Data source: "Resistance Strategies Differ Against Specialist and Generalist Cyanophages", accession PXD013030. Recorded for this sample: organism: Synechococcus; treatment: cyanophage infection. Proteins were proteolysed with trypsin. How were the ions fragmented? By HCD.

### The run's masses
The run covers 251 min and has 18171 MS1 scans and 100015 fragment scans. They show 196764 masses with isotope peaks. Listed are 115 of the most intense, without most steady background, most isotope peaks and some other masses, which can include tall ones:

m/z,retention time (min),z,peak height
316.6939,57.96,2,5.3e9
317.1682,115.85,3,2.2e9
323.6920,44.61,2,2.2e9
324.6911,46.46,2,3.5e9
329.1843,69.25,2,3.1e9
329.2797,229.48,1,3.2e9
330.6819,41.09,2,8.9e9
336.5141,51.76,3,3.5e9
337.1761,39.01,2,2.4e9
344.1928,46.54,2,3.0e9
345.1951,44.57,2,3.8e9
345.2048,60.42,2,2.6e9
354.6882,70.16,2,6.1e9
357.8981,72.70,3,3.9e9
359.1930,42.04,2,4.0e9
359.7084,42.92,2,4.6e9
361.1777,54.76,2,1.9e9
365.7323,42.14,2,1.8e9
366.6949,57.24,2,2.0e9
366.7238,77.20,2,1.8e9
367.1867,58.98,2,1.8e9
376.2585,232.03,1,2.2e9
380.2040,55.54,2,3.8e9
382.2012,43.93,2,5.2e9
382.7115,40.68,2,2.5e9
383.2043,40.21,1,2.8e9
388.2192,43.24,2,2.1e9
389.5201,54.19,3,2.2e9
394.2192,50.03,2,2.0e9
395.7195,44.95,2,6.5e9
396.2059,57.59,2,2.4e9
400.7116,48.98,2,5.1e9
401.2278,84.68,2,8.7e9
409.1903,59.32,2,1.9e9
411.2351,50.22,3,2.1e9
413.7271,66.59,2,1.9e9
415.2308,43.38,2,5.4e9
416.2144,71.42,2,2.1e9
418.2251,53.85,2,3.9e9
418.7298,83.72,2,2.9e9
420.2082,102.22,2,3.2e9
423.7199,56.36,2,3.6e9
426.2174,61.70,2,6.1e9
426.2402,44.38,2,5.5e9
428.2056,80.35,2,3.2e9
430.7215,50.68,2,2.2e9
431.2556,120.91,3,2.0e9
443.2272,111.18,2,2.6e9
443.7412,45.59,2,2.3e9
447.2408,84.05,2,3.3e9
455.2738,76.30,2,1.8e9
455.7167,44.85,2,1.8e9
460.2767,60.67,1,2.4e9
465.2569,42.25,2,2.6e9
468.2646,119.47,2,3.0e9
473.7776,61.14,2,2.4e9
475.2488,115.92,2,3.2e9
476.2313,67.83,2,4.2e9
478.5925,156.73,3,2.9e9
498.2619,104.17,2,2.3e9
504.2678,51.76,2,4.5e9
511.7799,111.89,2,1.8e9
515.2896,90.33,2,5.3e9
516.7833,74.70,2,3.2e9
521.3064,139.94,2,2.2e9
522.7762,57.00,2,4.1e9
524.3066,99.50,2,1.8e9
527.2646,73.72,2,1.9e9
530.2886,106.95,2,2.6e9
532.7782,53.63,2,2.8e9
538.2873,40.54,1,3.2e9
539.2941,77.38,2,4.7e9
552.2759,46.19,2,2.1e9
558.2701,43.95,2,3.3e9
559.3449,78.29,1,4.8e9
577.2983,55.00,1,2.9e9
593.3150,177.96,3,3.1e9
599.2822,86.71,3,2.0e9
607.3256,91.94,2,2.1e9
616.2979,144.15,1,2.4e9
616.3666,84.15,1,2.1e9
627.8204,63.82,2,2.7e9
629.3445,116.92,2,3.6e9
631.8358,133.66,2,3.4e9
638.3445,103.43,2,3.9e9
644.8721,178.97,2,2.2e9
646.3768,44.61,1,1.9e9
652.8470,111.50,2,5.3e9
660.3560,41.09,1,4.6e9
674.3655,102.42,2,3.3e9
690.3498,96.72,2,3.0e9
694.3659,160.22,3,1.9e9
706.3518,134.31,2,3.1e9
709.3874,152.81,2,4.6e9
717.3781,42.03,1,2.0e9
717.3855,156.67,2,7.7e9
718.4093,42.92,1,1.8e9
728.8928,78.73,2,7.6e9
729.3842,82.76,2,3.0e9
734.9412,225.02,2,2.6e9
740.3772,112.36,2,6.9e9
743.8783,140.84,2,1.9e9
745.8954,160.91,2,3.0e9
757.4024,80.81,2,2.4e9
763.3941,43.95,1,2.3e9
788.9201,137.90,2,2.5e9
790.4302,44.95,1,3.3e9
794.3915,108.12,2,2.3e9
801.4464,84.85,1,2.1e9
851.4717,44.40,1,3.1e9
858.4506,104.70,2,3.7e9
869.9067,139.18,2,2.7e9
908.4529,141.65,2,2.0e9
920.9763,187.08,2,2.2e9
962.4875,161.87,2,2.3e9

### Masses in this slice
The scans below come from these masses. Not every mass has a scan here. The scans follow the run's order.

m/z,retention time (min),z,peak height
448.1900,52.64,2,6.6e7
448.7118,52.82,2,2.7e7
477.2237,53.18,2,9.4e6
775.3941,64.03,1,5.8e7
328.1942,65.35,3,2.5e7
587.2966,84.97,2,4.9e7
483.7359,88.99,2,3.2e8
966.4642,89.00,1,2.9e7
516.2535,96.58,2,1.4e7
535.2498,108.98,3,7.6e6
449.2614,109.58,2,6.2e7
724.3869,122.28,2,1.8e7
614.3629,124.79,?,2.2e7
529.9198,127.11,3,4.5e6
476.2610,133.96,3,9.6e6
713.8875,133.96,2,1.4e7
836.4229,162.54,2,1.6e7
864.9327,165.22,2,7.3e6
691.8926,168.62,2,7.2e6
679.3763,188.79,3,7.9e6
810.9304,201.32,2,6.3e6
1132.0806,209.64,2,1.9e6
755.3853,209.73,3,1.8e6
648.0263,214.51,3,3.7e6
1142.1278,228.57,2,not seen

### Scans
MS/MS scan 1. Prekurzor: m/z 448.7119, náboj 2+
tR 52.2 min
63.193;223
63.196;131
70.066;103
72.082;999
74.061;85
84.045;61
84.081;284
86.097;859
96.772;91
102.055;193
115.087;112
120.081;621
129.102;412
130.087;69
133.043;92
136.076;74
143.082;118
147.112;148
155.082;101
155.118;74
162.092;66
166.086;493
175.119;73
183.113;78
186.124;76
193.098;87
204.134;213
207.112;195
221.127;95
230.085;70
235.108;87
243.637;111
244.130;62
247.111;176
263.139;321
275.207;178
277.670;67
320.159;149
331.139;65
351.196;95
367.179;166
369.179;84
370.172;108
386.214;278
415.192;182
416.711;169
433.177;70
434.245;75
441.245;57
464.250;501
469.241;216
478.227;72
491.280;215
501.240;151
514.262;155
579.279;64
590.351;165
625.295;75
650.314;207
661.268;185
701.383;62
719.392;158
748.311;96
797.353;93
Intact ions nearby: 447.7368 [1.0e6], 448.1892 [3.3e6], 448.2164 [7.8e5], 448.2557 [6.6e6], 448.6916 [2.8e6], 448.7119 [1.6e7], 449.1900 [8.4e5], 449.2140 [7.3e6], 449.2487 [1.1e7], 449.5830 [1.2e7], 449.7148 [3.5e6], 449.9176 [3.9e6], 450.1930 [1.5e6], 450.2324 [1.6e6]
Putative peptide: VM[+15.9949]ADPYGK [almost certain]
Fragment ions:
P immonium: 70.066
V immonium: 72.082
K-NH3 immonium: 84.081
y1-H2O: 129.102
y1-NH3: 130.087
Y immonium: 136.076
y1: 147.112
b2-CH4SO: 183.113
y2-H2O: 186.124
y2: 204.134
b2: 247.111
b4-CH4SO: 369.179
p-CH4SO 2+: 416.711
b4: 433.177
y4: 464.250
y5: 579.279
y6: 650.314
y7: 797.353

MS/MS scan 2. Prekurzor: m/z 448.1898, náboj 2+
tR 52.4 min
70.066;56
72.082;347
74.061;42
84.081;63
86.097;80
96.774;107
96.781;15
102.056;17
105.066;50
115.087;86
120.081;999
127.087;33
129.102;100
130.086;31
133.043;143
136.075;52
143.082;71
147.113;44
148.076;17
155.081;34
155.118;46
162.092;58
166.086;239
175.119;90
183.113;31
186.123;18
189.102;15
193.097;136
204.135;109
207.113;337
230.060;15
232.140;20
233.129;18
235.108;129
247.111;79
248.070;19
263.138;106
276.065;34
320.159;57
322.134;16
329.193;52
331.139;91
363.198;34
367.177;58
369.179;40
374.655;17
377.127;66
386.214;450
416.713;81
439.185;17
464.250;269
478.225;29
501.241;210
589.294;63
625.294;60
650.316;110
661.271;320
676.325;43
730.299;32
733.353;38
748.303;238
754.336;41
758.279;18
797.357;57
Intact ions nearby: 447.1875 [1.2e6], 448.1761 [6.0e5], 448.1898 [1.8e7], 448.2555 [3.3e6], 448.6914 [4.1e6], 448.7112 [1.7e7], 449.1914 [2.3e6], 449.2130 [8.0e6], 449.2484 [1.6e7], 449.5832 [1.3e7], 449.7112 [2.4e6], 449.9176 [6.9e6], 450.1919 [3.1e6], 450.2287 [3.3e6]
Putative peptide: FSC[+57.0215]DGPGR [almost certain]
Fragment ions:
P immonium: 70.066
F immonium: 120.081
int GP-CO: 127.087
C(cam) immonium: 133.043
int GP: 155.081
y1: 175.119
a2: 207.113
int SC[+57.0215]-H2O: 230.060
y2: 232.140
b2: 235.108
int SC[+57.0215]: 248.070
int C[+57.0215]D: 276.065
y6-H2O 2+: 322.134
y3: 329.193
y6 2+: 331.139
y7 2+: 374.655
b3-H2O: 377.127
y4: 386.214
p-H2O 2+: 439.185
y5: 501.241
y6: 661.271
y7-H2O: 730.299
y7: 748.303

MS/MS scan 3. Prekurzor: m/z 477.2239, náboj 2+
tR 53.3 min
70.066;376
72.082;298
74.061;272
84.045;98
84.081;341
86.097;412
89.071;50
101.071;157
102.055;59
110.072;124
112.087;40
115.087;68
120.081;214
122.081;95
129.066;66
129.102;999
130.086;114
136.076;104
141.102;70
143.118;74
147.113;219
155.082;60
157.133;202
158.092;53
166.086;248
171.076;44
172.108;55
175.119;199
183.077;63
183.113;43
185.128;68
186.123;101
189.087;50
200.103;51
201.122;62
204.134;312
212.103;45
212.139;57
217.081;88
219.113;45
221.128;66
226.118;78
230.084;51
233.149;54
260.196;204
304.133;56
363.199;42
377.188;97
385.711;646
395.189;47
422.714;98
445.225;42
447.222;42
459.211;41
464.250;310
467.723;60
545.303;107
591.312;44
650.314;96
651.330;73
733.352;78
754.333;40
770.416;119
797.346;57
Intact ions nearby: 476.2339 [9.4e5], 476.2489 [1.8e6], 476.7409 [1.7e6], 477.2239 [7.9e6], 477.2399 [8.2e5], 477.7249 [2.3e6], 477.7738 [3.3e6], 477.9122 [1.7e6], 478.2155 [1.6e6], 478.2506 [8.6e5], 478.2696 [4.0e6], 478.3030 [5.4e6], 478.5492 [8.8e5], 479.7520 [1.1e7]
Compared with scan 1, the neutral mass is about 57.02 Da heavier. Shared peaks include scan 1's y1, y2, y4, y6 and y7. Moved by the same mass: scan 1's b2 to 304.133.
Putative peptide: [+57.0215]-VM[+15.9949]ADPYGK [highly likely]
Fragment ions:
P immonium: 70.066
V immonium: 72.082
K-NH3 immonium: 84.081
a1: 129.102
y1-NH3: 130.086
Y immonium: 136.076
y1: 147.113
y2-H2O: 186.123
y2: 204.134
b2: 304.133
p-CH4SO 2+: 445.225
y4-NH3: 447.222
y4: 464.250
y6: 650.314
y7-CH4SO: 733.352
y7: 797.346

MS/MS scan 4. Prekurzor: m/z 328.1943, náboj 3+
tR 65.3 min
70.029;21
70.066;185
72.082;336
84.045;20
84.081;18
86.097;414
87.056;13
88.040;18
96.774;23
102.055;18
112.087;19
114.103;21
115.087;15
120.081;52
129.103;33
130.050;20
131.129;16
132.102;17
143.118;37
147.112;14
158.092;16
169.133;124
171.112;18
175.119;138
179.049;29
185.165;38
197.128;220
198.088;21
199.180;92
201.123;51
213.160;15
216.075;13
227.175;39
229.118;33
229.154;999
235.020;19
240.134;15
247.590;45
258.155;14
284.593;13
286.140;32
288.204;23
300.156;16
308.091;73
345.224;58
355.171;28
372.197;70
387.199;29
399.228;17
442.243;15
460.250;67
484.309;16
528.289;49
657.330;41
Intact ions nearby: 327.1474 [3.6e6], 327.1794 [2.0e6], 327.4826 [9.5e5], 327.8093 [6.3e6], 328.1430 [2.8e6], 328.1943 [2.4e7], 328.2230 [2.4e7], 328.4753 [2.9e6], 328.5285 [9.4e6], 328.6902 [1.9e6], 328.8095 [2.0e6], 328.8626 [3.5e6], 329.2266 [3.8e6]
Putative peptide: unknown

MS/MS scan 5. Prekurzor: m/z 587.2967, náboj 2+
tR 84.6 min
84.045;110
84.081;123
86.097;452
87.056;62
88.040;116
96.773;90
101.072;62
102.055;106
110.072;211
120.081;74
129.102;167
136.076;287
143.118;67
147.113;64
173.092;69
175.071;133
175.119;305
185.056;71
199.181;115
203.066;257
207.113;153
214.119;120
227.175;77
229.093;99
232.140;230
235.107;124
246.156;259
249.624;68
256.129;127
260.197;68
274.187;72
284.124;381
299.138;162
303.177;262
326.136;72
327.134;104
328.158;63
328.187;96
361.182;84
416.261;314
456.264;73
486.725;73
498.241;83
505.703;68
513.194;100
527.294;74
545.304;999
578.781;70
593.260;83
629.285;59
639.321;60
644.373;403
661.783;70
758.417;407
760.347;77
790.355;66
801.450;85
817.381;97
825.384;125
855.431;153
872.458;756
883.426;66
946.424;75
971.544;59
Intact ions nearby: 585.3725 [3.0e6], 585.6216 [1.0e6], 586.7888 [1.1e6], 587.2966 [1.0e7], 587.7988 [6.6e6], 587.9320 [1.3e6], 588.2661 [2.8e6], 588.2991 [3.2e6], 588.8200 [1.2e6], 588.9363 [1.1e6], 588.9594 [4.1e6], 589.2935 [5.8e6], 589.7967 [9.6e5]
Putative peptide: DSVNNVELAGR [almost certain]
Fragment ions:
E-H2O immonium: 84.045
L/I immonium: 86.097
N immonium: 87.056
a1: 88.040
E immonium: 102.055
a2: 175.071
y1: 175.119
b2-H2O: 185.056
b2: 203.066
int VN: 214.119
int NN: 229.093
y2: 232.140
b3-H2O: 284.124
y3: 303.177
int VNN: 328.158
y4: 416.261
b5-NH3: 513.194
y5-H2O: 527.294
y5: 545.304
p-NH3 2+: 578.781
b6: 629.285
y6: 644.373
y7: 758.417
y8-NH3: 855.431
y8: 872.458

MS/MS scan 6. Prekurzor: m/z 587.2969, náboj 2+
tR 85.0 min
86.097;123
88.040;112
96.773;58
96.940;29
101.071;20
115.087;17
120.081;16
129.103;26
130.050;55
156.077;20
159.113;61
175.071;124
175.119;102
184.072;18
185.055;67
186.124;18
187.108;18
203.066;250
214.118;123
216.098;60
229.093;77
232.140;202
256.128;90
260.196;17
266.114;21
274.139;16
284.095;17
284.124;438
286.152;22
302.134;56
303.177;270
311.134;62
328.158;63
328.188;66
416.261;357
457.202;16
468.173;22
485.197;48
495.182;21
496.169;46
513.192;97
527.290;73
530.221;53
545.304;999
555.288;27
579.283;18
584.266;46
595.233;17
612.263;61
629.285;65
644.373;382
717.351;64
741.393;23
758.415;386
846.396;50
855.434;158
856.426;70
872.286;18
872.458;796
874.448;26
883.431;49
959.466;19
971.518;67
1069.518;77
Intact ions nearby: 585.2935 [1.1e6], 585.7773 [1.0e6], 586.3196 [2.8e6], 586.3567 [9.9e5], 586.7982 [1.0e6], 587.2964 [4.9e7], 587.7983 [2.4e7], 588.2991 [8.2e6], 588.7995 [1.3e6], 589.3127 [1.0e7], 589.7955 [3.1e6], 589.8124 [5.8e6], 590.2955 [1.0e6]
The same precursor as scan 5 and at about the same time. The peaks in common include scan 5's y1, y2, y3, y4, y5, y6, y7 and y8.
Putative peptide: DSVNNVELAGR [almost certain]
Fragment ions:
L/I immonium: 86.097
a1: 88.040
int SV-CO: 159.113
a2: 175.071
y1: 175.119
b2-H2O: 185.055
int VN-CO: 186.124
int SV: 187.108
b2: 203.066
int VN: 214.118
int NN: 229.093
y2: 232.140
a3: 274.139
b3-H2O: 284.124
y3-NH3: 286.152
b3: 302.134
y3: 303.177
int VNN: 328.158
y4: 416.261
int NNVE: 457.202
b5-NH3: 513.192
y5-H2O: 527.290
b5: 530.221
y5: 545.304
b6-NH3: 612.263
b6: 629.285
y6: 644.373
y7-NH3: 741.393
y7: 758.415
y8-NH3: 855.434
y8: 872.458
y9: 971.518

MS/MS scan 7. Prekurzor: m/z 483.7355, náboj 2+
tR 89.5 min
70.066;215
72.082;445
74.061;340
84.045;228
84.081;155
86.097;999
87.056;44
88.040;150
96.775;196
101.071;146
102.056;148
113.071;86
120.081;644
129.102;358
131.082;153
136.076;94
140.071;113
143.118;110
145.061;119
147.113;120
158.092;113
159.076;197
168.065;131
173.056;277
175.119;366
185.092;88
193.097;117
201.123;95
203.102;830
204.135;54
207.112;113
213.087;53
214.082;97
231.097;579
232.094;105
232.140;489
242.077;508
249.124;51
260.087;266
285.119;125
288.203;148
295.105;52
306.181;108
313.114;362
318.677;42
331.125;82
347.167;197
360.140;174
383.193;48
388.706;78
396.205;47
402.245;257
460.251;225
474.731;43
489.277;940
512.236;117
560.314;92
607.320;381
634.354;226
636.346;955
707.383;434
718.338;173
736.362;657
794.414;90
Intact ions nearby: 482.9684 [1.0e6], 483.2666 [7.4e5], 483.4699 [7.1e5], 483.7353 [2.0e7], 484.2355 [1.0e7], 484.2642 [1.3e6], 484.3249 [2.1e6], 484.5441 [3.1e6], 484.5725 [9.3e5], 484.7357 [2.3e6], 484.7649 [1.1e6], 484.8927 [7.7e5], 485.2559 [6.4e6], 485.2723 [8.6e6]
Putative peptide: DGSAFSGGLR [almost certain]
Fragment ions:
L/I immonium: 86.097
a1: 88.040
F immonium: 120.081
int SA-CO: 131.082
a2: 145.061
y1-NH3: 158.092
int SA: 159.076
b2: 173.056
y1: 175.119
a3: 232.094
b3-H2O: 242.077
b3: 260.087
y2: 288.203
b4-H2O: 313.114
y6 2+: 318.677
b4: 331.125
y8-H2O 2+: 388.706
y4: 402.245
p-H2O 2+: 474.731
y5: 489.277
y6: 636.346
y7: 707.383
y8: 794.414

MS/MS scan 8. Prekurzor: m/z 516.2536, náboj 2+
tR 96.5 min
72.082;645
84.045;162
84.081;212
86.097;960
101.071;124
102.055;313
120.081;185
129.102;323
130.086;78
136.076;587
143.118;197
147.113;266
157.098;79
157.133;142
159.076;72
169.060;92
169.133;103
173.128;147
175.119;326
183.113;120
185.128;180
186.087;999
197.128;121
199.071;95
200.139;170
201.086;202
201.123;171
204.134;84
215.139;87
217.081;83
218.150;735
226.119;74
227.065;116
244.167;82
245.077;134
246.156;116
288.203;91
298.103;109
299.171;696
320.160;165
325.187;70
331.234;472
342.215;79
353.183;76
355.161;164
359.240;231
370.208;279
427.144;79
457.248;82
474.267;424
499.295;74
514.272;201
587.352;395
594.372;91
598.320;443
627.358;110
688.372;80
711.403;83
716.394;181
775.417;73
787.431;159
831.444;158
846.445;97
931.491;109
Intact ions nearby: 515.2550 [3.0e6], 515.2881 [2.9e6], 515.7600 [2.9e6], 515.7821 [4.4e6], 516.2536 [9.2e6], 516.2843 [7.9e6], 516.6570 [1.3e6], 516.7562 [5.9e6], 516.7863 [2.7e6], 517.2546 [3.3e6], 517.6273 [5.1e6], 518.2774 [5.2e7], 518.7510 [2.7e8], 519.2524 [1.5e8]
Putative peptide: EDAELDLAR [almost certain]
Fragment ions:
E-H2O immonium: 84.045
L/I immonium: 86.097
a1: 102.055
y1: 175.119
a2: 217.081
b2-H2O: 227.065
b2: 245.077
y2: 246.156
b3-H2O: 298.103
y3-NH3: 342.215
y3: 359.240
b4-H2O: 427.144
y4: 474.267
y5: 587.352
y6: 716.394
y7: 787.431

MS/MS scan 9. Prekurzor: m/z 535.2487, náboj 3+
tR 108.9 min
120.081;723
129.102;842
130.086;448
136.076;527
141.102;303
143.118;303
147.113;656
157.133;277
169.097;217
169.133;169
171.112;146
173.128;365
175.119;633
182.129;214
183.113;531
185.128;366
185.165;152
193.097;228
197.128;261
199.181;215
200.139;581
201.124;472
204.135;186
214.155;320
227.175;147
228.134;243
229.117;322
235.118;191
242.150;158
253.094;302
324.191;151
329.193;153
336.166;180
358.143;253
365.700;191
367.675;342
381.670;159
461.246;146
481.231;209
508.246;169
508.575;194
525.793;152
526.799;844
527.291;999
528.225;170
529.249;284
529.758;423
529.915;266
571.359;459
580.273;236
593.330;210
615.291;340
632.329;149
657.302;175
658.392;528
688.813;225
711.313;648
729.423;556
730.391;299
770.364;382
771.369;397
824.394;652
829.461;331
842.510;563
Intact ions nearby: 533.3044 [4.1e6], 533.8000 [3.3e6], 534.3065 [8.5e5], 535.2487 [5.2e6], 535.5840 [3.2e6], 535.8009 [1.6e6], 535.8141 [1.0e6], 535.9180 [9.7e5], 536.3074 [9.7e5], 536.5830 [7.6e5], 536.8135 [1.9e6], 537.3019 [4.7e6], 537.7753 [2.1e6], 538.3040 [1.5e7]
Putative peptide: QVM[+15.9949]GNPHLMEFER [almost certain]
Fragment ions:
F immonium: 120.081
y1: 175.119
a2: 200.139
b2: 228.134
b3-NH3: 358.143
b7-H2O 2+: 381.670
y7 2+: 481.231
b5-H2O: 528.225
p-H2O 3+: 529.249
y8 2+: 529.758
y4: 580.273
y10 2+: 615.291
y11 2+: 688.813
y5: 711.313
y6: 824.394

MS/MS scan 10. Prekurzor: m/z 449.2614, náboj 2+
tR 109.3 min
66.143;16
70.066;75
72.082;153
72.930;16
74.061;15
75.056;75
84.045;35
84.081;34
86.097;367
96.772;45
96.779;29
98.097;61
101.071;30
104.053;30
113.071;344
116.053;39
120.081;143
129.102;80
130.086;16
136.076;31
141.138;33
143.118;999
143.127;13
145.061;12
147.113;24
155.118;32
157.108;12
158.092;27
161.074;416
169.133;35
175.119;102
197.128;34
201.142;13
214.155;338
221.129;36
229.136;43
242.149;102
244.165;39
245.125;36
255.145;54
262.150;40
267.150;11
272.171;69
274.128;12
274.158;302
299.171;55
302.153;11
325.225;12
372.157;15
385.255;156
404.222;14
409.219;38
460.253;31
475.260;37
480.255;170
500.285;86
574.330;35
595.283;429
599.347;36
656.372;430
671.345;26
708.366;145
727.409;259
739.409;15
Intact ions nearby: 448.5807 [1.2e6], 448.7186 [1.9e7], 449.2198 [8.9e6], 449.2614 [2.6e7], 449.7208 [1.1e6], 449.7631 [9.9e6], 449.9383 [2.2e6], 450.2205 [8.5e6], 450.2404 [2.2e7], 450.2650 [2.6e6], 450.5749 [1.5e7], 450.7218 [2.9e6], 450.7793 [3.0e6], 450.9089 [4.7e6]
Putative peptide: [+57.0215]-IAGVDIPR [more likely than not]; [+57.0215]-IAGVDLPR [less likely]
Fragment ions, taking the likeliest candidate:
P immonium: 70.066
V immonium: 72.082
L/I immonium: 86.097
a1: 143.118
y1-H2O: 157.108
y1-NH3: 158.092
y1: 175.119
a2: 214.155
b2: 242.149
y2-NH3: 255.145
y2: 272.171
b3: 299.171
y3: 385.255
y4: 500.285
y5: 599.347
y6: 656.372
y7: 727.409

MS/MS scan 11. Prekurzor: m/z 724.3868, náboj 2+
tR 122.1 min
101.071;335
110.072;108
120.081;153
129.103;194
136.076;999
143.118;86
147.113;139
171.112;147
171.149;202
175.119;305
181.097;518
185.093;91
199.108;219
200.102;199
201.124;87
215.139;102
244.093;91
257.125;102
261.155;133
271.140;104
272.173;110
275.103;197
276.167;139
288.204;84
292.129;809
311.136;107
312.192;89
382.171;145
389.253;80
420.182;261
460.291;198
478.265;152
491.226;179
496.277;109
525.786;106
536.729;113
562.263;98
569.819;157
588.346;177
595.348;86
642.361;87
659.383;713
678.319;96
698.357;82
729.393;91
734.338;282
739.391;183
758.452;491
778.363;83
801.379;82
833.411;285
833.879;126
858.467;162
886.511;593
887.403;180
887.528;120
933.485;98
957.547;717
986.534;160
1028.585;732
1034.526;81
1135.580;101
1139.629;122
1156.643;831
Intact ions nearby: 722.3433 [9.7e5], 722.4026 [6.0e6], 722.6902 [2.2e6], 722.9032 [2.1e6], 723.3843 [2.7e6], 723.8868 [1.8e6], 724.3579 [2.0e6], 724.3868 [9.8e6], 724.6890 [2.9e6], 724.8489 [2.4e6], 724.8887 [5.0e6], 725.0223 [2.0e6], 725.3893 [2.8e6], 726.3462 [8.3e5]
Putative peptide: YQQAAQVAQALTR [almost certain]
Fragment ions:
Q immonium: 101.071
Y immonium: 136.076
int VA-CO: 143.118
int VA: 171.112
y1: 175.119
int QA: 200.102
int LT: 215.139
int QQ: 257.125
int QAA: 271.140
b2-NH3: 275.103
y2: 276.167
b2: 292.129
y3: 389.253
y4: 460.291
b4: 491.226
b5: 562.263
y11-H2O 2+: 569.819
y5: 588.346
y6-NH3: 642.361
y6: 659.383
y7: 758.452
y8: 886.511
y9: 957.547
y10: 1028.585
y11: 1156.643

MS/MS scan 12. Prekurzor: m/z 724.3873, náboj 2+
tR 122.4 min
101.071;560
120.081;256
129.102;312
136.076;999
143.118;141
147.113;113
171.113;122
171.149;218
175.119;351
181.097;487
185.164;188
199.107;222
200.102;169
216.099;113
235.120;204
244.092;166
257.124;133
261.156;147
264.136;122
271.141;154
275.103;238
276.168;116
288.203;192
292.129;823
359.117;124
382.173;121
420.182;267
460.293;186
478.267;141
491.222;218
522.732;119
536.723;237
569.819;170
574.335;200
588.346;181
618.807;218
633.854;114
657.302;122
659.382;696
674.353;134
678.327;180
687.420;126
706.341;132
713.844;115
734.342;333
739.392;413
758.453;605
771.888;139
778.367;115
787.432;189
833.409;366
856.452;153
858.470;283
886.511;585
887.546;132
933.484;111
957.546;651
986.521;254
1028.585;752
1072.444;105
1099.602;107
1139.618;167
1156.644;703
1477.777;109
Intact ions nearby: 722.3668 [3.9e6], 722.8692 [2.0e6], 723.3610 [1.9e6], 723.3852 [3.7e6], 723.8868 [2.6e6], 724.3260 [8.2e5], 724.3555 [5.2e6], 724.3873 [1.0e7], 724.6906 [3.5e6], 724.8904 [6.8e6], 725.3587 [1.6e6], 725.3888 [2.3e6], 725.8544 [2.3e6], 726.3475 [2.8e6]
The same precursor as scan 11 and at about the same time. The peaks in common include that scan's y4, y5, y6, y7, y8, y9, y10 and y11.
Putative peptide: YQQAAQVAQALTR [almost certain]
Fragment ions:
Q immonium: 101.071
Y immonium: 136.076
int VA-CO: 143.118
int VA: 171.113
y1: 175.119
int QA: 200.102
int QQ: 257.124
a2: 264.136
int QAA: 271.141
b2-NH3: 275.103
y2: 276.168
b2: 292.129
y4: 460.293
b4: 491.222
y11-H2O 2+: 569.819
y5: 588.346
y12-H2O 2+: 633.854
y6: 659.382
y7: 758.453
y8: 886.511
y9: 957.546
y10: 1028.585
y11-NH3: 1139.618
y11: 1156.644

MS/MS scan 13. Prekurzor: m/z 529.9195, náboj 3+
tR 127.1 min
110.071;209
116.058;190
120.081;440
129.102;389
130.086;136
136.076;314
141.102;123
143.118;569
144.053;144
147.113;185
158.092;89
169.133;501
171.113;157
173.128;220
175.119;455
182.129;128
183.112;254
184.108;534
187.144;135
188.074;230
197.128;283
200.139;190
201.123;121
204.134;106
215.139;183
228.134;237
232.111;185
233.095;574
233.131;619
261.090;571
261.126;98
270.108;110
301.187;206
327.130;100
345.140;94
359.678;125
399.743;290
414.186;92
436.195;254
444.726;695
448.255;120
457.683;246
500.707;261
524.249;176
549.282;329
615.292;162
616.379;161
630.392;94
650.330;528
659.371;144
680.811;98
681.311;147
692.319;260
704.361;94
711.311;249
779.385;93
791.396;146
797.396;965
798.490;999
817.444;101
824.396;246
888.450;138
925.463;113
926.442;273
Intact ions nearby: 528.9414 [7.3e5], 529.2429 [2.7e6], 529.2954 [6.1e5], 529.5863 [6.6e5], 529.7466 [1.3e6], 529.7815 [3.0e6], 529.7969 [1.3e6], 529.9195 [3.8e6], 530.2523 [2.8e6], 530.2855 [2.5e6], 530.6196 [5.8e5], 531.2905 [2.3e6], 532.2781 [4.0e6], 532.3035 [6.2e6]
Against scan 9, this peptide measures about 15.99 Da lighter. Recurring here: scan 9's b2, y1, y5, y6 and y10 2+. Moved by the same mass, divided by the ion's charge: scan 9's y11 2+ to 680.811.
Putative peptide: QVMGNPHLMEFER [highly likely]
Fragment ions:
H immonium: 110.071
F immonium: 120.081
y1-NH3: 158.092
y1: 175.119
a2: 200.139
b2: 228.134
y10 2+: 615.292
y11 2+: 680.811
y11 2+ iso1: 681.311
y5: 711.311
y6: 824.396

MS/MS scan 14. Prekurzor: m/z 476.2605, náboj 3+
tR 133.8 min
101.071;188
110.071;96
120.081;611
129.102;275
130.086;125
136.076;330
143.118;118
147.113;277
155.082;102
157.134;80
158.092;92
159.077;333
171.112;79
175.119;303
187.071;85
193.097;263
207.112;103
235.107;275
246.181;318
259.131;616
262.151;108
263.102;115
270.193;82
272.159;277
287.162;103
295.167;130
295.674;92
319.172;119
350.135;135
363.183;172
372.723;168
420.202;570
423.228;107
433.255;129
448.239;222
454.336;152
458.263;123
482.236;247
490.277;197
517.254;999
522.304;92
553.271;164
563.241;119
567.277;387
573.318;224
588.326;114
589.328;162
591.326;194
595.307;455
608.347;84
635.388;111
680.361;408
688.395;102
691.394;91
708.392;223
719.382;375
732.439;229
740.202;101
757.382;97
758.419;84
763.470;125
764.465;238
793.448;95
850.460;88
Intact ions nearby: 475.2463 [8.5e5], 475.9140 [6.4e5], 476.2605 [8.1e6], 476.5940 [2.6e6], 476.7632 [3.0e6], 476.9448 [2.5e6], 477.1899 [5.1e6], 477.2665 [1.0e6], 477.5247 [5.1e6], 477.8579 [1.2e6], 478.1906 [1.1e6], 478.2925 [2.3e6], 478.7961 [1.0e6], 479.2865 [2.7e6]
Putative peptide: RLYGTQLFSDVK [almost certain]
Fragment ions:
Q immonium: 101.071
F immonium: 120.081
y1-H2O: 129.102
y1-NH3: 130.086
Y immonium: 136.076
y1: 147.113
y2: 246.181
b2: 270.193
b5-H2O 2+: 287.162
int FSD: 350.135
b3: 433.255
y4: 448.239
b4: 490.277
b5-H2O: 573.318
b5: 591.326
y5: 595.307
y6: 708.392
b6: 719.382

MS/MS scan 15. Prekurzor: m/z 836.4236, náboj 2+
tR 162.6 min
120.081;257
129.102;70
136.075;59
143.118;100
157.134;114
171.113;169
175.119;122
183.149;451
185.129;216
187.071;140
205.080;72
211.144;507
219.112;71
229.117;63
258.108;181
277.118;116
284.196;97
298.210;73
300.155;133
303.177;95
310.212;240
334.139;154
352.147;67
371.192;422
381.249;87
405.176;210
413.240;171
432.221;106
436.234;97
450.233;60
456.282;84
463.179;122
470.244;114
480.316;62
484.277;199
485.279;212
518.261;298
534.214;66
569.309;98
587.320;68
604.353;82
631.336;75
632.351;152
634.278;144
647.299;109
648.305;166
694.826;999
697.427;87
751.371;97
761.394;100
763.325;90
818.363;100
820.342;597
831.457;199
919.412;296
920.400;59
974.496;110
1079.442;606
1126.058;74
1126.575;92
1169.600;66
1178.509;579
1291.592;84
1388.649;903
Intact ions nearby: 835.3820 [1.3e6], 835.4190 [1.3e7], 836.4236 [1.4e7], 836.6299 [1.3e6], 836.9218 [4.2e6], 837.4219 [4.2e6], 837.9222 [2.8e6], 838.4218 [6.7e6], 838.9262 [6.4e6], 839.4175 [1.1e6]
Putative peptide: GLIPIVC[+57.0215]VGESDEQR [almost certain]
Fragment ions:
a2: 143.118
b2: 171.113
y1: 175.119
int IP-CO: 183.149
int GE: 187.071
int IP: 211.144
int EQ: 258.108
b3: 284.196
y2: 303.177
int PIV: 310.212
b4: 381.249
y3: 432.221
int PIVC[+57.0215]: 470.244
int PIVC[+57.0215]V: 569.309
y5: 634.278
y12 2+: 694.826
y13 2+: 751.371
y6: 763.325
y7: 820.342
y8: 919.412
y9: 1079.442
y10: 1178.509
y11: 1291.592
y12: 1388.649

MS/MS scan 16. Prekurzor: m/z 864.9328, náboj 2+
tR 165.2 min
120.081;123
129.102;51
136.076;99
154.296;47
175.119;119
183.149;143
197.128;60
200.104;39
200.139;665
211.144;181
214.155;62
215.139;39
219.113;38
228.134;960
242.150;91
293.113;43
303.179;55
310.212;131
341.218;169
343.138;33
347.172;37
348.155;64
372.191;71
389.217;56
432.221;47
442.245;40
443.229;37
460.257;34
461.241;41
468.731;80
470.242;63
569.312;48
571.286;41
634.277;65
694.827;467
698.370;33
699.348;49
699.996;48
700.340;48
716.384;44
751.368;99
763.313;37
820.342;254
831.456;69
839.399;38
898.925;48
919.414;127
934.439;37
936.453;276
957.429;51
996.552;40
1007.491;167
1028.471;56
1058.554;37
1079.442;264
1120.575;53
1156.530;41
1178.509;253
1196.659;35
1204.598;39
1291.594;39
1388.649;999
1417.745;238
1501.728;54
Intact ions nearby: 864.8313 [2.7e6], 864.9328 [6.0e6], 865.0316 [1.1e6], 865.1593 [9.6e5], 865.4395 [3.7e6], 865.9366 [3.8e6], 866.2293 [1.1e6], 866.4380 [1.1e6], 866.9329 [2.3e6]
Compared with scan 15, this peptide measures about 57.02 Da heavier. Shared peaks include scan 15's y7, y8, y9, y10, y11, y12, y12 2+ and y13 2+. Shifted by that mass: that scan's b2 to 228.134, b3 to 341.218.
Putative peptide: [+57.0215]-GLIPIVC[+57.0215]VGESDEQR [more likely than not]
Fragment ions:
y1: 175.119
int IP-CO: 183.149
a2: 200.139
int IP: 211.144
b2: 228.134
y2: 303.179
int PIV: 310.212
b3: 341.218
y3: 432.221
int PIVC[+57.0215]: 470.242
int PIVC[+57.0215]V: 569.312
y5: 634.277
y12 2+: 694.827
y13 2+: 751.368
y7: 820.342
y8: 919.414
y9: 1079.442
y10: 1178.509
y11: 1291.594
y12: 1388.649
y13: 1501.728

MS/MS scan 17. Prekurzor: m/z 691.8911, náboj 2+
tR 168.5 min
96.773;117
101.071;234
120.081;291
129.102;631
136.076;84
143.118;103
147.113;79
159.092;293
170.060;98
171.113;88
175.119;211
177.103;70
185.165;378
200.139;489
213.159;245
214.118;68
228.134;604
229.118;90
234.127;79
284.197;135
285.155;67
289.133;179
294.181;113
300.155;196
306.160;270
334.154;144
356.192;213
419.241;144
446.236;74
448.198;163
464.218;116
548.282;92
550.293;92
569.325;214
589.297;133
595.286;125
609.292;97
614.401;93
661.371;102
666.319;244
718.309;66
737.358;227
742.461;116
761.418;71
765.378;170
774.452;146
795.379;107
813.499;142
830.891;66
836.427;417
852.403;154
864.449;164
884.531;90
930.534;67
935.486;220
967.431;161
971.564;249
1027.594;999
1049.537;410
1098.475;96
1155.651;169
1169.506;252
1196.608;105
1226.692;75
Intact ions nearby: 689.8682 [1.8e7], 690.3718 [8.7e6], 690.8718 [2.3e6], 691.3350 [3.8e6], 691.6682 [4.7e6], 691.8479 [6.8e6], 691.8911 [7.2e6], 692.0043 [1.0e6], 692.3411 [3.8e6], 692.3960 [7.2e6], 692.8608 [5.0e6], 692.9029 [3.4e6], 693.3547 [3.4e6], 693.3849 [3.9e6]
Putative peptide: [+57.0215]-VAQPGVLLEPFR [highly likely]
Fragment ions:
Q immonium: 101.071
F immonium: 120.081
a1: 129.102
y1: 175.119
a2: 200.139
b2: 228.134
b3: 356.192
y3: 419.241
y4: 548.282
y10-H2O 2+: 569.325
y5: 661.371
y6: 774.452
y8: 930.534
y9: 1027.594
y10: 1155.651
y11: 1226.692

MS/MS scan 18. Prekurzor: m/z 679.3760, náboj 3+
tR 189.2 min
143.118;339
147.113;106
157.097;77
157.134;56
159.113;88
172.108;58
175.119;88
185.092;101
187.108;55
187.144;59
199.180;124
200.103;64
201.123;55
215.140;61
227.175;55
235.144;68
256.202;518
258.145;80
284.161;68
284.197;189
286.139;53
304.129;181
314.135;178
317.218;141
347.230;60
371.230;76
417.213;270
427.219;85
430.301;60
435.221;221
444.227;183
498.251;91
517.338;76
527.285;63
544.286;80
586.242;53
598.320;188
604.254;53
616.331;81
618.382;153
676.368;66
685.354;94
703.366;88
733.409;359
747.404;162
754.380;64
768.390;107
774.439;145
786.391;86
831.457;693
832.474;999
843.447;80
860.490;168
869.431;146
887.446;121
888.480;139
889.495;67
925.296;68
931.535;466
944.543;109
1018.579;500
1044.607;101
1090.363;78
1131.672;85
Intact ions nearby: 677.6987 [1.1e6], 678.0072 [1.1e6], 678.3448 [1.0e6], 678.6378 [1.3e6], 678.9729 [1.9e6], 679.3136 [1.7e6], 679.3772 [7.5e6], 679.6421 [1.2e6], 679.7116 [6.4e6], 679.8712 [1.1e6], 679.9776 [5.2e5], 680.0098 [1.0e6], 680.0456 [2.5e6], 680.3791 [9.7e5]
Putative peptide: no confident match

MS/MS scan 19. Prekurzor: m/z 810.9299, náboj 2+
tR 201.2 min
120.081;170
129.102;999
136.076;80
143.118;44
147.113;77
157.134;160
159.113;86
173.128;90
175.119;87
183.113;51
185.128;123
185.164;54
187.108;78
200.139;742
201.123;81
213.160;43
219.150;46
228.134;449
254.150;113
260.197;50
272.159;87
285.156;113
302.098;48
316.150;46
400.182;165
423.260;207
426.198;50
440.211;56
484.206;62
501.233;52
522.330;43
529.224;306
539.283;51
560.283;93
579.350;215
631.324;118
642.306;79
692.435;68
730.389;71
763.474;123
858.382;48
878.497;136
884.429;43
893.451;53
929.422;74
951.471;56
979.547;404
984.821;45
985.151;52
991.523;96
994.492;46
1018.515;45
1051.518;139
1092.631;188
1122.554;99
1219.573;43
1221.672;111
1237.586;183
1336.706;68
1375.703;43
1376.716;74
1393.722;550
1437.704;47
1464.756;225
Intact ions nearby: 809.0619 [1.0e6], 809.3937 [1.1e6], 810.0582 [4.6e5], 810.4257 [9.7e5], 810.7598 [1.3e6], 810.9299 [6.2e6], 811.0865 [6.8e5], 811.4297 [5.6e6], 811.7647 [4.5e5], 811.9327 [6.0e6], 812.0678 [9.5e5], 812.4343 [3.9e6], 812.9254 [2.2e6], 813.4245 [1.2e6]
Putative peptide: [+57.0215]-VAGDEITDAIGVYLK [more likely than not]
Fragment ions:
a1: 129.102
Y immonium: 136.076
y1: 147.113
int AI-CO: 157.134
int AI: 185.128
a2: 200.139
b2: 228.134
y2: 260.197
b3: 285.156
int GDE: 302.098
b4: 400.182
y3: 423.260
a5: 501.233
y4: 522.330
b5: 529.224
y5: 579.350
b6: 642.306
y6: 692.435
y7: 763.474
b8: 858.382
y8: 878.497
b9: 929.422
y9: 979.547
y10: 1092.631
y11: 1221.672
y12: 1336.706
y13-H2O: 1375.703
y13: 1393.722
y14: 1464.756

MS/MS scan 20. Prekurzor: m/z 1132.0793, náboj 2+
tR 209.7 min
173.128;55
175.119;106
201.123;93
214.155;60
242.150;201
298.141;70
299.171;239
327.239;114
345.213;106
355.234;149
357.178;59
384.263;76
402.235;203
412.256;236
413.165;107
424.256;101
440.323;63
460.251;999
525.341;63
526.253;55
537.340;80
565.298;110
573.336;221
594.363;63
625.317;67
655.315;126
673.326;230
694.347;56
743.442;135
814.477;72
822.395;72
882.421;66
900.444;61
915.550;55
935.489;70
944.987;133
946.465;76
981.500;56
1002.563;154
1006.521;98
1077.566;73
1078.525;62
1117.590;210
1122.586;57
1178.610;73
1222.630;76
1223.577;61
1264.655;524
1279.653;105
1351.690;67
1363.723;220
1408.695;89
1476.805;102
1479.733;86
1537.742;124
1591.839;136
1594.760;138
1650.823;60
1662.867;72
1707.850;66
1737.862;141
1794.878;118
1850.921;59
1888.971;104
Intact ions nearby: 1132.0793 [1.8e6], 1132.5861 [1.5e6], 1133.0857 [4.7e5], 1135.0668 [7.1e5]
Putative peptide: SLSSPEADLVFDSTAGLIPTSR [almost certain]
Fragment ions:
a2: 173.128
y1: 175.119
b2: 201.123
int AGL: 242.150
int PEA: 298.141
int AGLI: 355.234
b4-H2O: 357.178
int PEAD: 413.165
y4: 460.251
int PEADL: 526.253
y5: 573.336
int PEADLV: 625.317
y7: 743.442
y8: 814.477
b9-H2O: 882.421
y18 2+: 944.987
b10-H2O: 981.500
y10: 1002.563
y11: 1117.590
y12: 1264.655
y13: 1363.723
y14: 1476.805
y15: 1591.839
y16: 1662.867
y18: 1888.971

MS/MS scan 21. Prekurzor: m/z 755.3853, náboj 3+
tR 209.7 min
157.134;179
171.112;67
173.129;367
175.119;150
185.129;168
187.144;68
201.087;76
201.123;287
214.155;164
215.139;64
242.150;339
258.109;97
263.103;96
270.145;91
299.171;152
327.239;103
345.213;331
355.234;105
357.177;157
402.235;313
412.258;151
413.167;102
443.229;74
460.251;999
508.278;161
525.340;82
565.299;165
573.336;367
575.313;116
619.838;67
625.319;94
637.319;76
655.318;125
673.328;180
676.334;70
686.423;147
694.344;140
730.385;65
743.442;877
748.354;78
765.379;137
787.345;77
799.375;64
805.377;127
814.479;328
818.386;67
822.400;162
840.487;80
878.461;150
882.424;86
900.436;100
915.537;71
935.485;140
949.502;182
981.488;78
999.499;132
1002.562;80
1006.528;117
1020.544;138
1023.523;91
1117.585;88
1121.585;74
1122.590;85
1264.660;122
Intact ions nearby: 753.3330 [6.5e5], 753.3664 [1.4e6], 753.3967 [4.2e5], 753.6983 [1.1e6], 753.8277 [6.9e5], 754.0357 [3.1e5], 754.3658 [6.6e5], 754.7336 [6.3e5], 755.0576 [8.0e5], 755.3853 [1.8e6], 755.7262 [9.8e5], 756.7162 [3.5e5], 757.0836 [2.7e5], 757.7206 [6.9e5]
Putative peptide: SLSSPEADLVFDSTAGLIPTSR selected as M+1 [almost certain]
Fragment ions:
int GL: 171.112
a2: 173.129
y1: 175.119
int EA: 201.087
b2: 201.123
int AGL: 242.150
int FD: 263.103
b3-H2O: 270.145
int AGLI: 355.234
b4-H2O: 357.177
int PEAD: 413.167
y4-NH3: 443.229
y4: 460.251
y5: 573.336
int PEADLV: 625.319
y6: 686.423
y14-NH3 2+: 730.385
y7: 743.442
b8: 787.345
y8: 814.479
b9-H2O: 882.424
b9: 900.436
y9: 915.537
b10-H2O: 981.488
b10: 999.499
y10: 1002.562
y11: 1117.585
y12: 1264.660

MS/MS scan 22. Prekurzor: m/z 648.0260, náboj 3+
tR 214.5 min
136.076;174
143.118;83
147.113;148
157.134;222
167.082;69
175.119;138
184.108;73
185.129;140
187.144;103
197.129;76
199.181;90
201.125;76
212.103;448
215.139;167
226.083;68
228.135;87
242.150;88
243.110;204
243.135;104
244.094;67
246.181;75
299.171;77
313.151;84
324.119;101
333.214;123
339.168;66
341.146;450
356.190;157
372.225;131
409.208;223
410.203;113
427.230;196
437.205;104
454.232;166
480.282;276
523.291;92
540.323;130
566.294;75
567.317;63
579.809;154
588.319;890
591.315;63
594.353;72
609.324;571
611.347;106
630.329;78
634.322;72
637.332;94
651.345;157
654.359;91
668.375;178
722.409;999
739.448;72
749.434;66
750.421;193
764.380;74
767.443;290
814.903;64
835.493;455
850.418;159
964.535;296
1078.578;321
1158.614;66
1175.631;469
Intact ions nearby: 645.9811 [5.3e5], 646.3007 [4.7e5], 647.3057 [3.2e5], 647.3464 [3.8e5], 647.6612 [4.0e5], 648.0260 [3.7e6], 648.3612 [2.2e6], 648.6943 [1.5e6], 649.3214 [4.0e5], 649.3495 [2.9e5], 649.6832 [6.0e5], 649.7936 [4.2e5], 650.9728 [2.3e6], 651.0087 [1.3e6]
Putative peptide: ALNQLAGVPNELIEFSVK [almost certain]
Fragment ions:
y1: 147.113
a2: 157.134
int PN-CO: 184.108
b2: 185.129
int VP: 197.129
int PN: 212.103
int EL-CO: 215.139
int NE-H2O: 226.083
int LN: 228.135
int QL: 242.150
int NQ: 243.110
int EL: 243.135
int NE: 244.094
y2: 246.181
b3: 299.171
y3: 333.214
int PNE: 341.146
int LNQ: 356.190
b4-NH3: 410.203
b4: 427.230
int PNEL: 454.232
y4: 480.282
b5-NH3: 523.291
int PNELI: 567.317
y10-NH3 2+: 579.809
y10 2+: 588.319
y5-H2O: 591.315
y5: 609.324
b6: 611.347
b7-NH3: 651.345
b7: 668.375
y6: 722.409
a8: 739.448
b8-H2O: 749.434
b8-NH3: 750.421
b8: 767.443
y7: 835.493
y8: 964.535
y9: 1078.578
y10-NH3: 1158.614
y10: 1175.631

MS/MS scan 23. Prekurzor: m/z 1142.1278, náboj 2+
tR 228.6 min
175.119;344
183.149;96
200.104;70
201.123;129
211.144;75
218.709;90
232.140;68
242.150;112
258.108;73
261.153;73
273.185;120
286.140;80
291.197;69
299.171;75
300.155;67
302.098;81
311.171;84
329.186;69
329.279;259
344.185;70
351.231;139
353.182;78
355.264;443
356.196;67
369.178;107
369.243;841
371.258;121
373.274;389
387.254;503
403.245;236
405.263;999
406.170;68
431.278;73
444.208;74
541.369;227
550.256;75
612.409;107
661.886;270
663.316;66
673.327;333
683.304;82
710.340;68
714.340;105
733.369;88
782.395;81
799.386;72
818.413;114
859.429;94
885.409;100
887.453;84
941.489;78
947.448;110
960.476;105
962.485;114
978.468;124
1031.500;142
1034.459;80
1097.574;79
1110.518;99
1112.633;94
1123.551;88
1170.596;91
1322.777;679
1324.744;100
Putative peptide: unknown

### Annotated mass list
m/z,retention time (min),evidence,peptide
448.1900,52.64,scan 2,FSC[+57.0215]DGPGR
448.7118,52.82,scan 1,VM[+15.9949]ADPYGK
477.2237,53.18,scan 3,[+57.0215]-VM[+15.9949]ADPYGK
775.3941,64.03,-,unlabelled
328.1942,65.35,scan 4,unlabelled
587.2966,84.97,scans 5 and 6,DSVNNVELAGR
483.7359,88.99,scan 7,DGSAFSGGLR
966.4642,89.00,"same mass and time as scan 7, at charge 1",DGSAFSGGLR
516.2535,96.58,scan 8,EDAELDLAR
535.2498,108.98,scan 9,QVM[+15.9949]GNPHLMEFER
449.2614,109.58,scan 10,[+57.0215]-IAGVDIPR (I or L uncertain)
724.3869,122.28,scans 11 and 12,YQQAAQVAQALTR
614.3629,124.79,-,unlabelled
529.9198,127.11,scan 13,QVMGNPHLMEFER
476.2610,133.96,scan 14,RLYGTQLFSDVK
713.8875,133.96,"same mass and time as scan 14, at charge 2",RLYGTQLFSDVK
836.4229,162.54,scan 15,GLIPIVC[+57.0215]VGESDEQR
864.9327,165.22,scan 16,[+57.0215]-GLIPIVC[+57.0215]VGESDEQR (uncertain)
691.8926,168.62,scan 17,[+57.0215]-VAQPGVLLEPFR
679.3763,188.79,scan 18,unlabelled
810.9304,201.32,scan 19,[+57.0215]-VAGDEITDAIGVYLK (uncertain)
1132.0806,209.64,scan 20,SLSSPEADLVFDSTAGLIPTSR
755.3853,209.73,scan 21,SLSSPEADLVFDSTAGLIPTSR selected as M+1
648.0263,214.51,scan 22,ALNQLAGVPNELIEFSVK
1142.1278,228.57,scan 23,unlabelled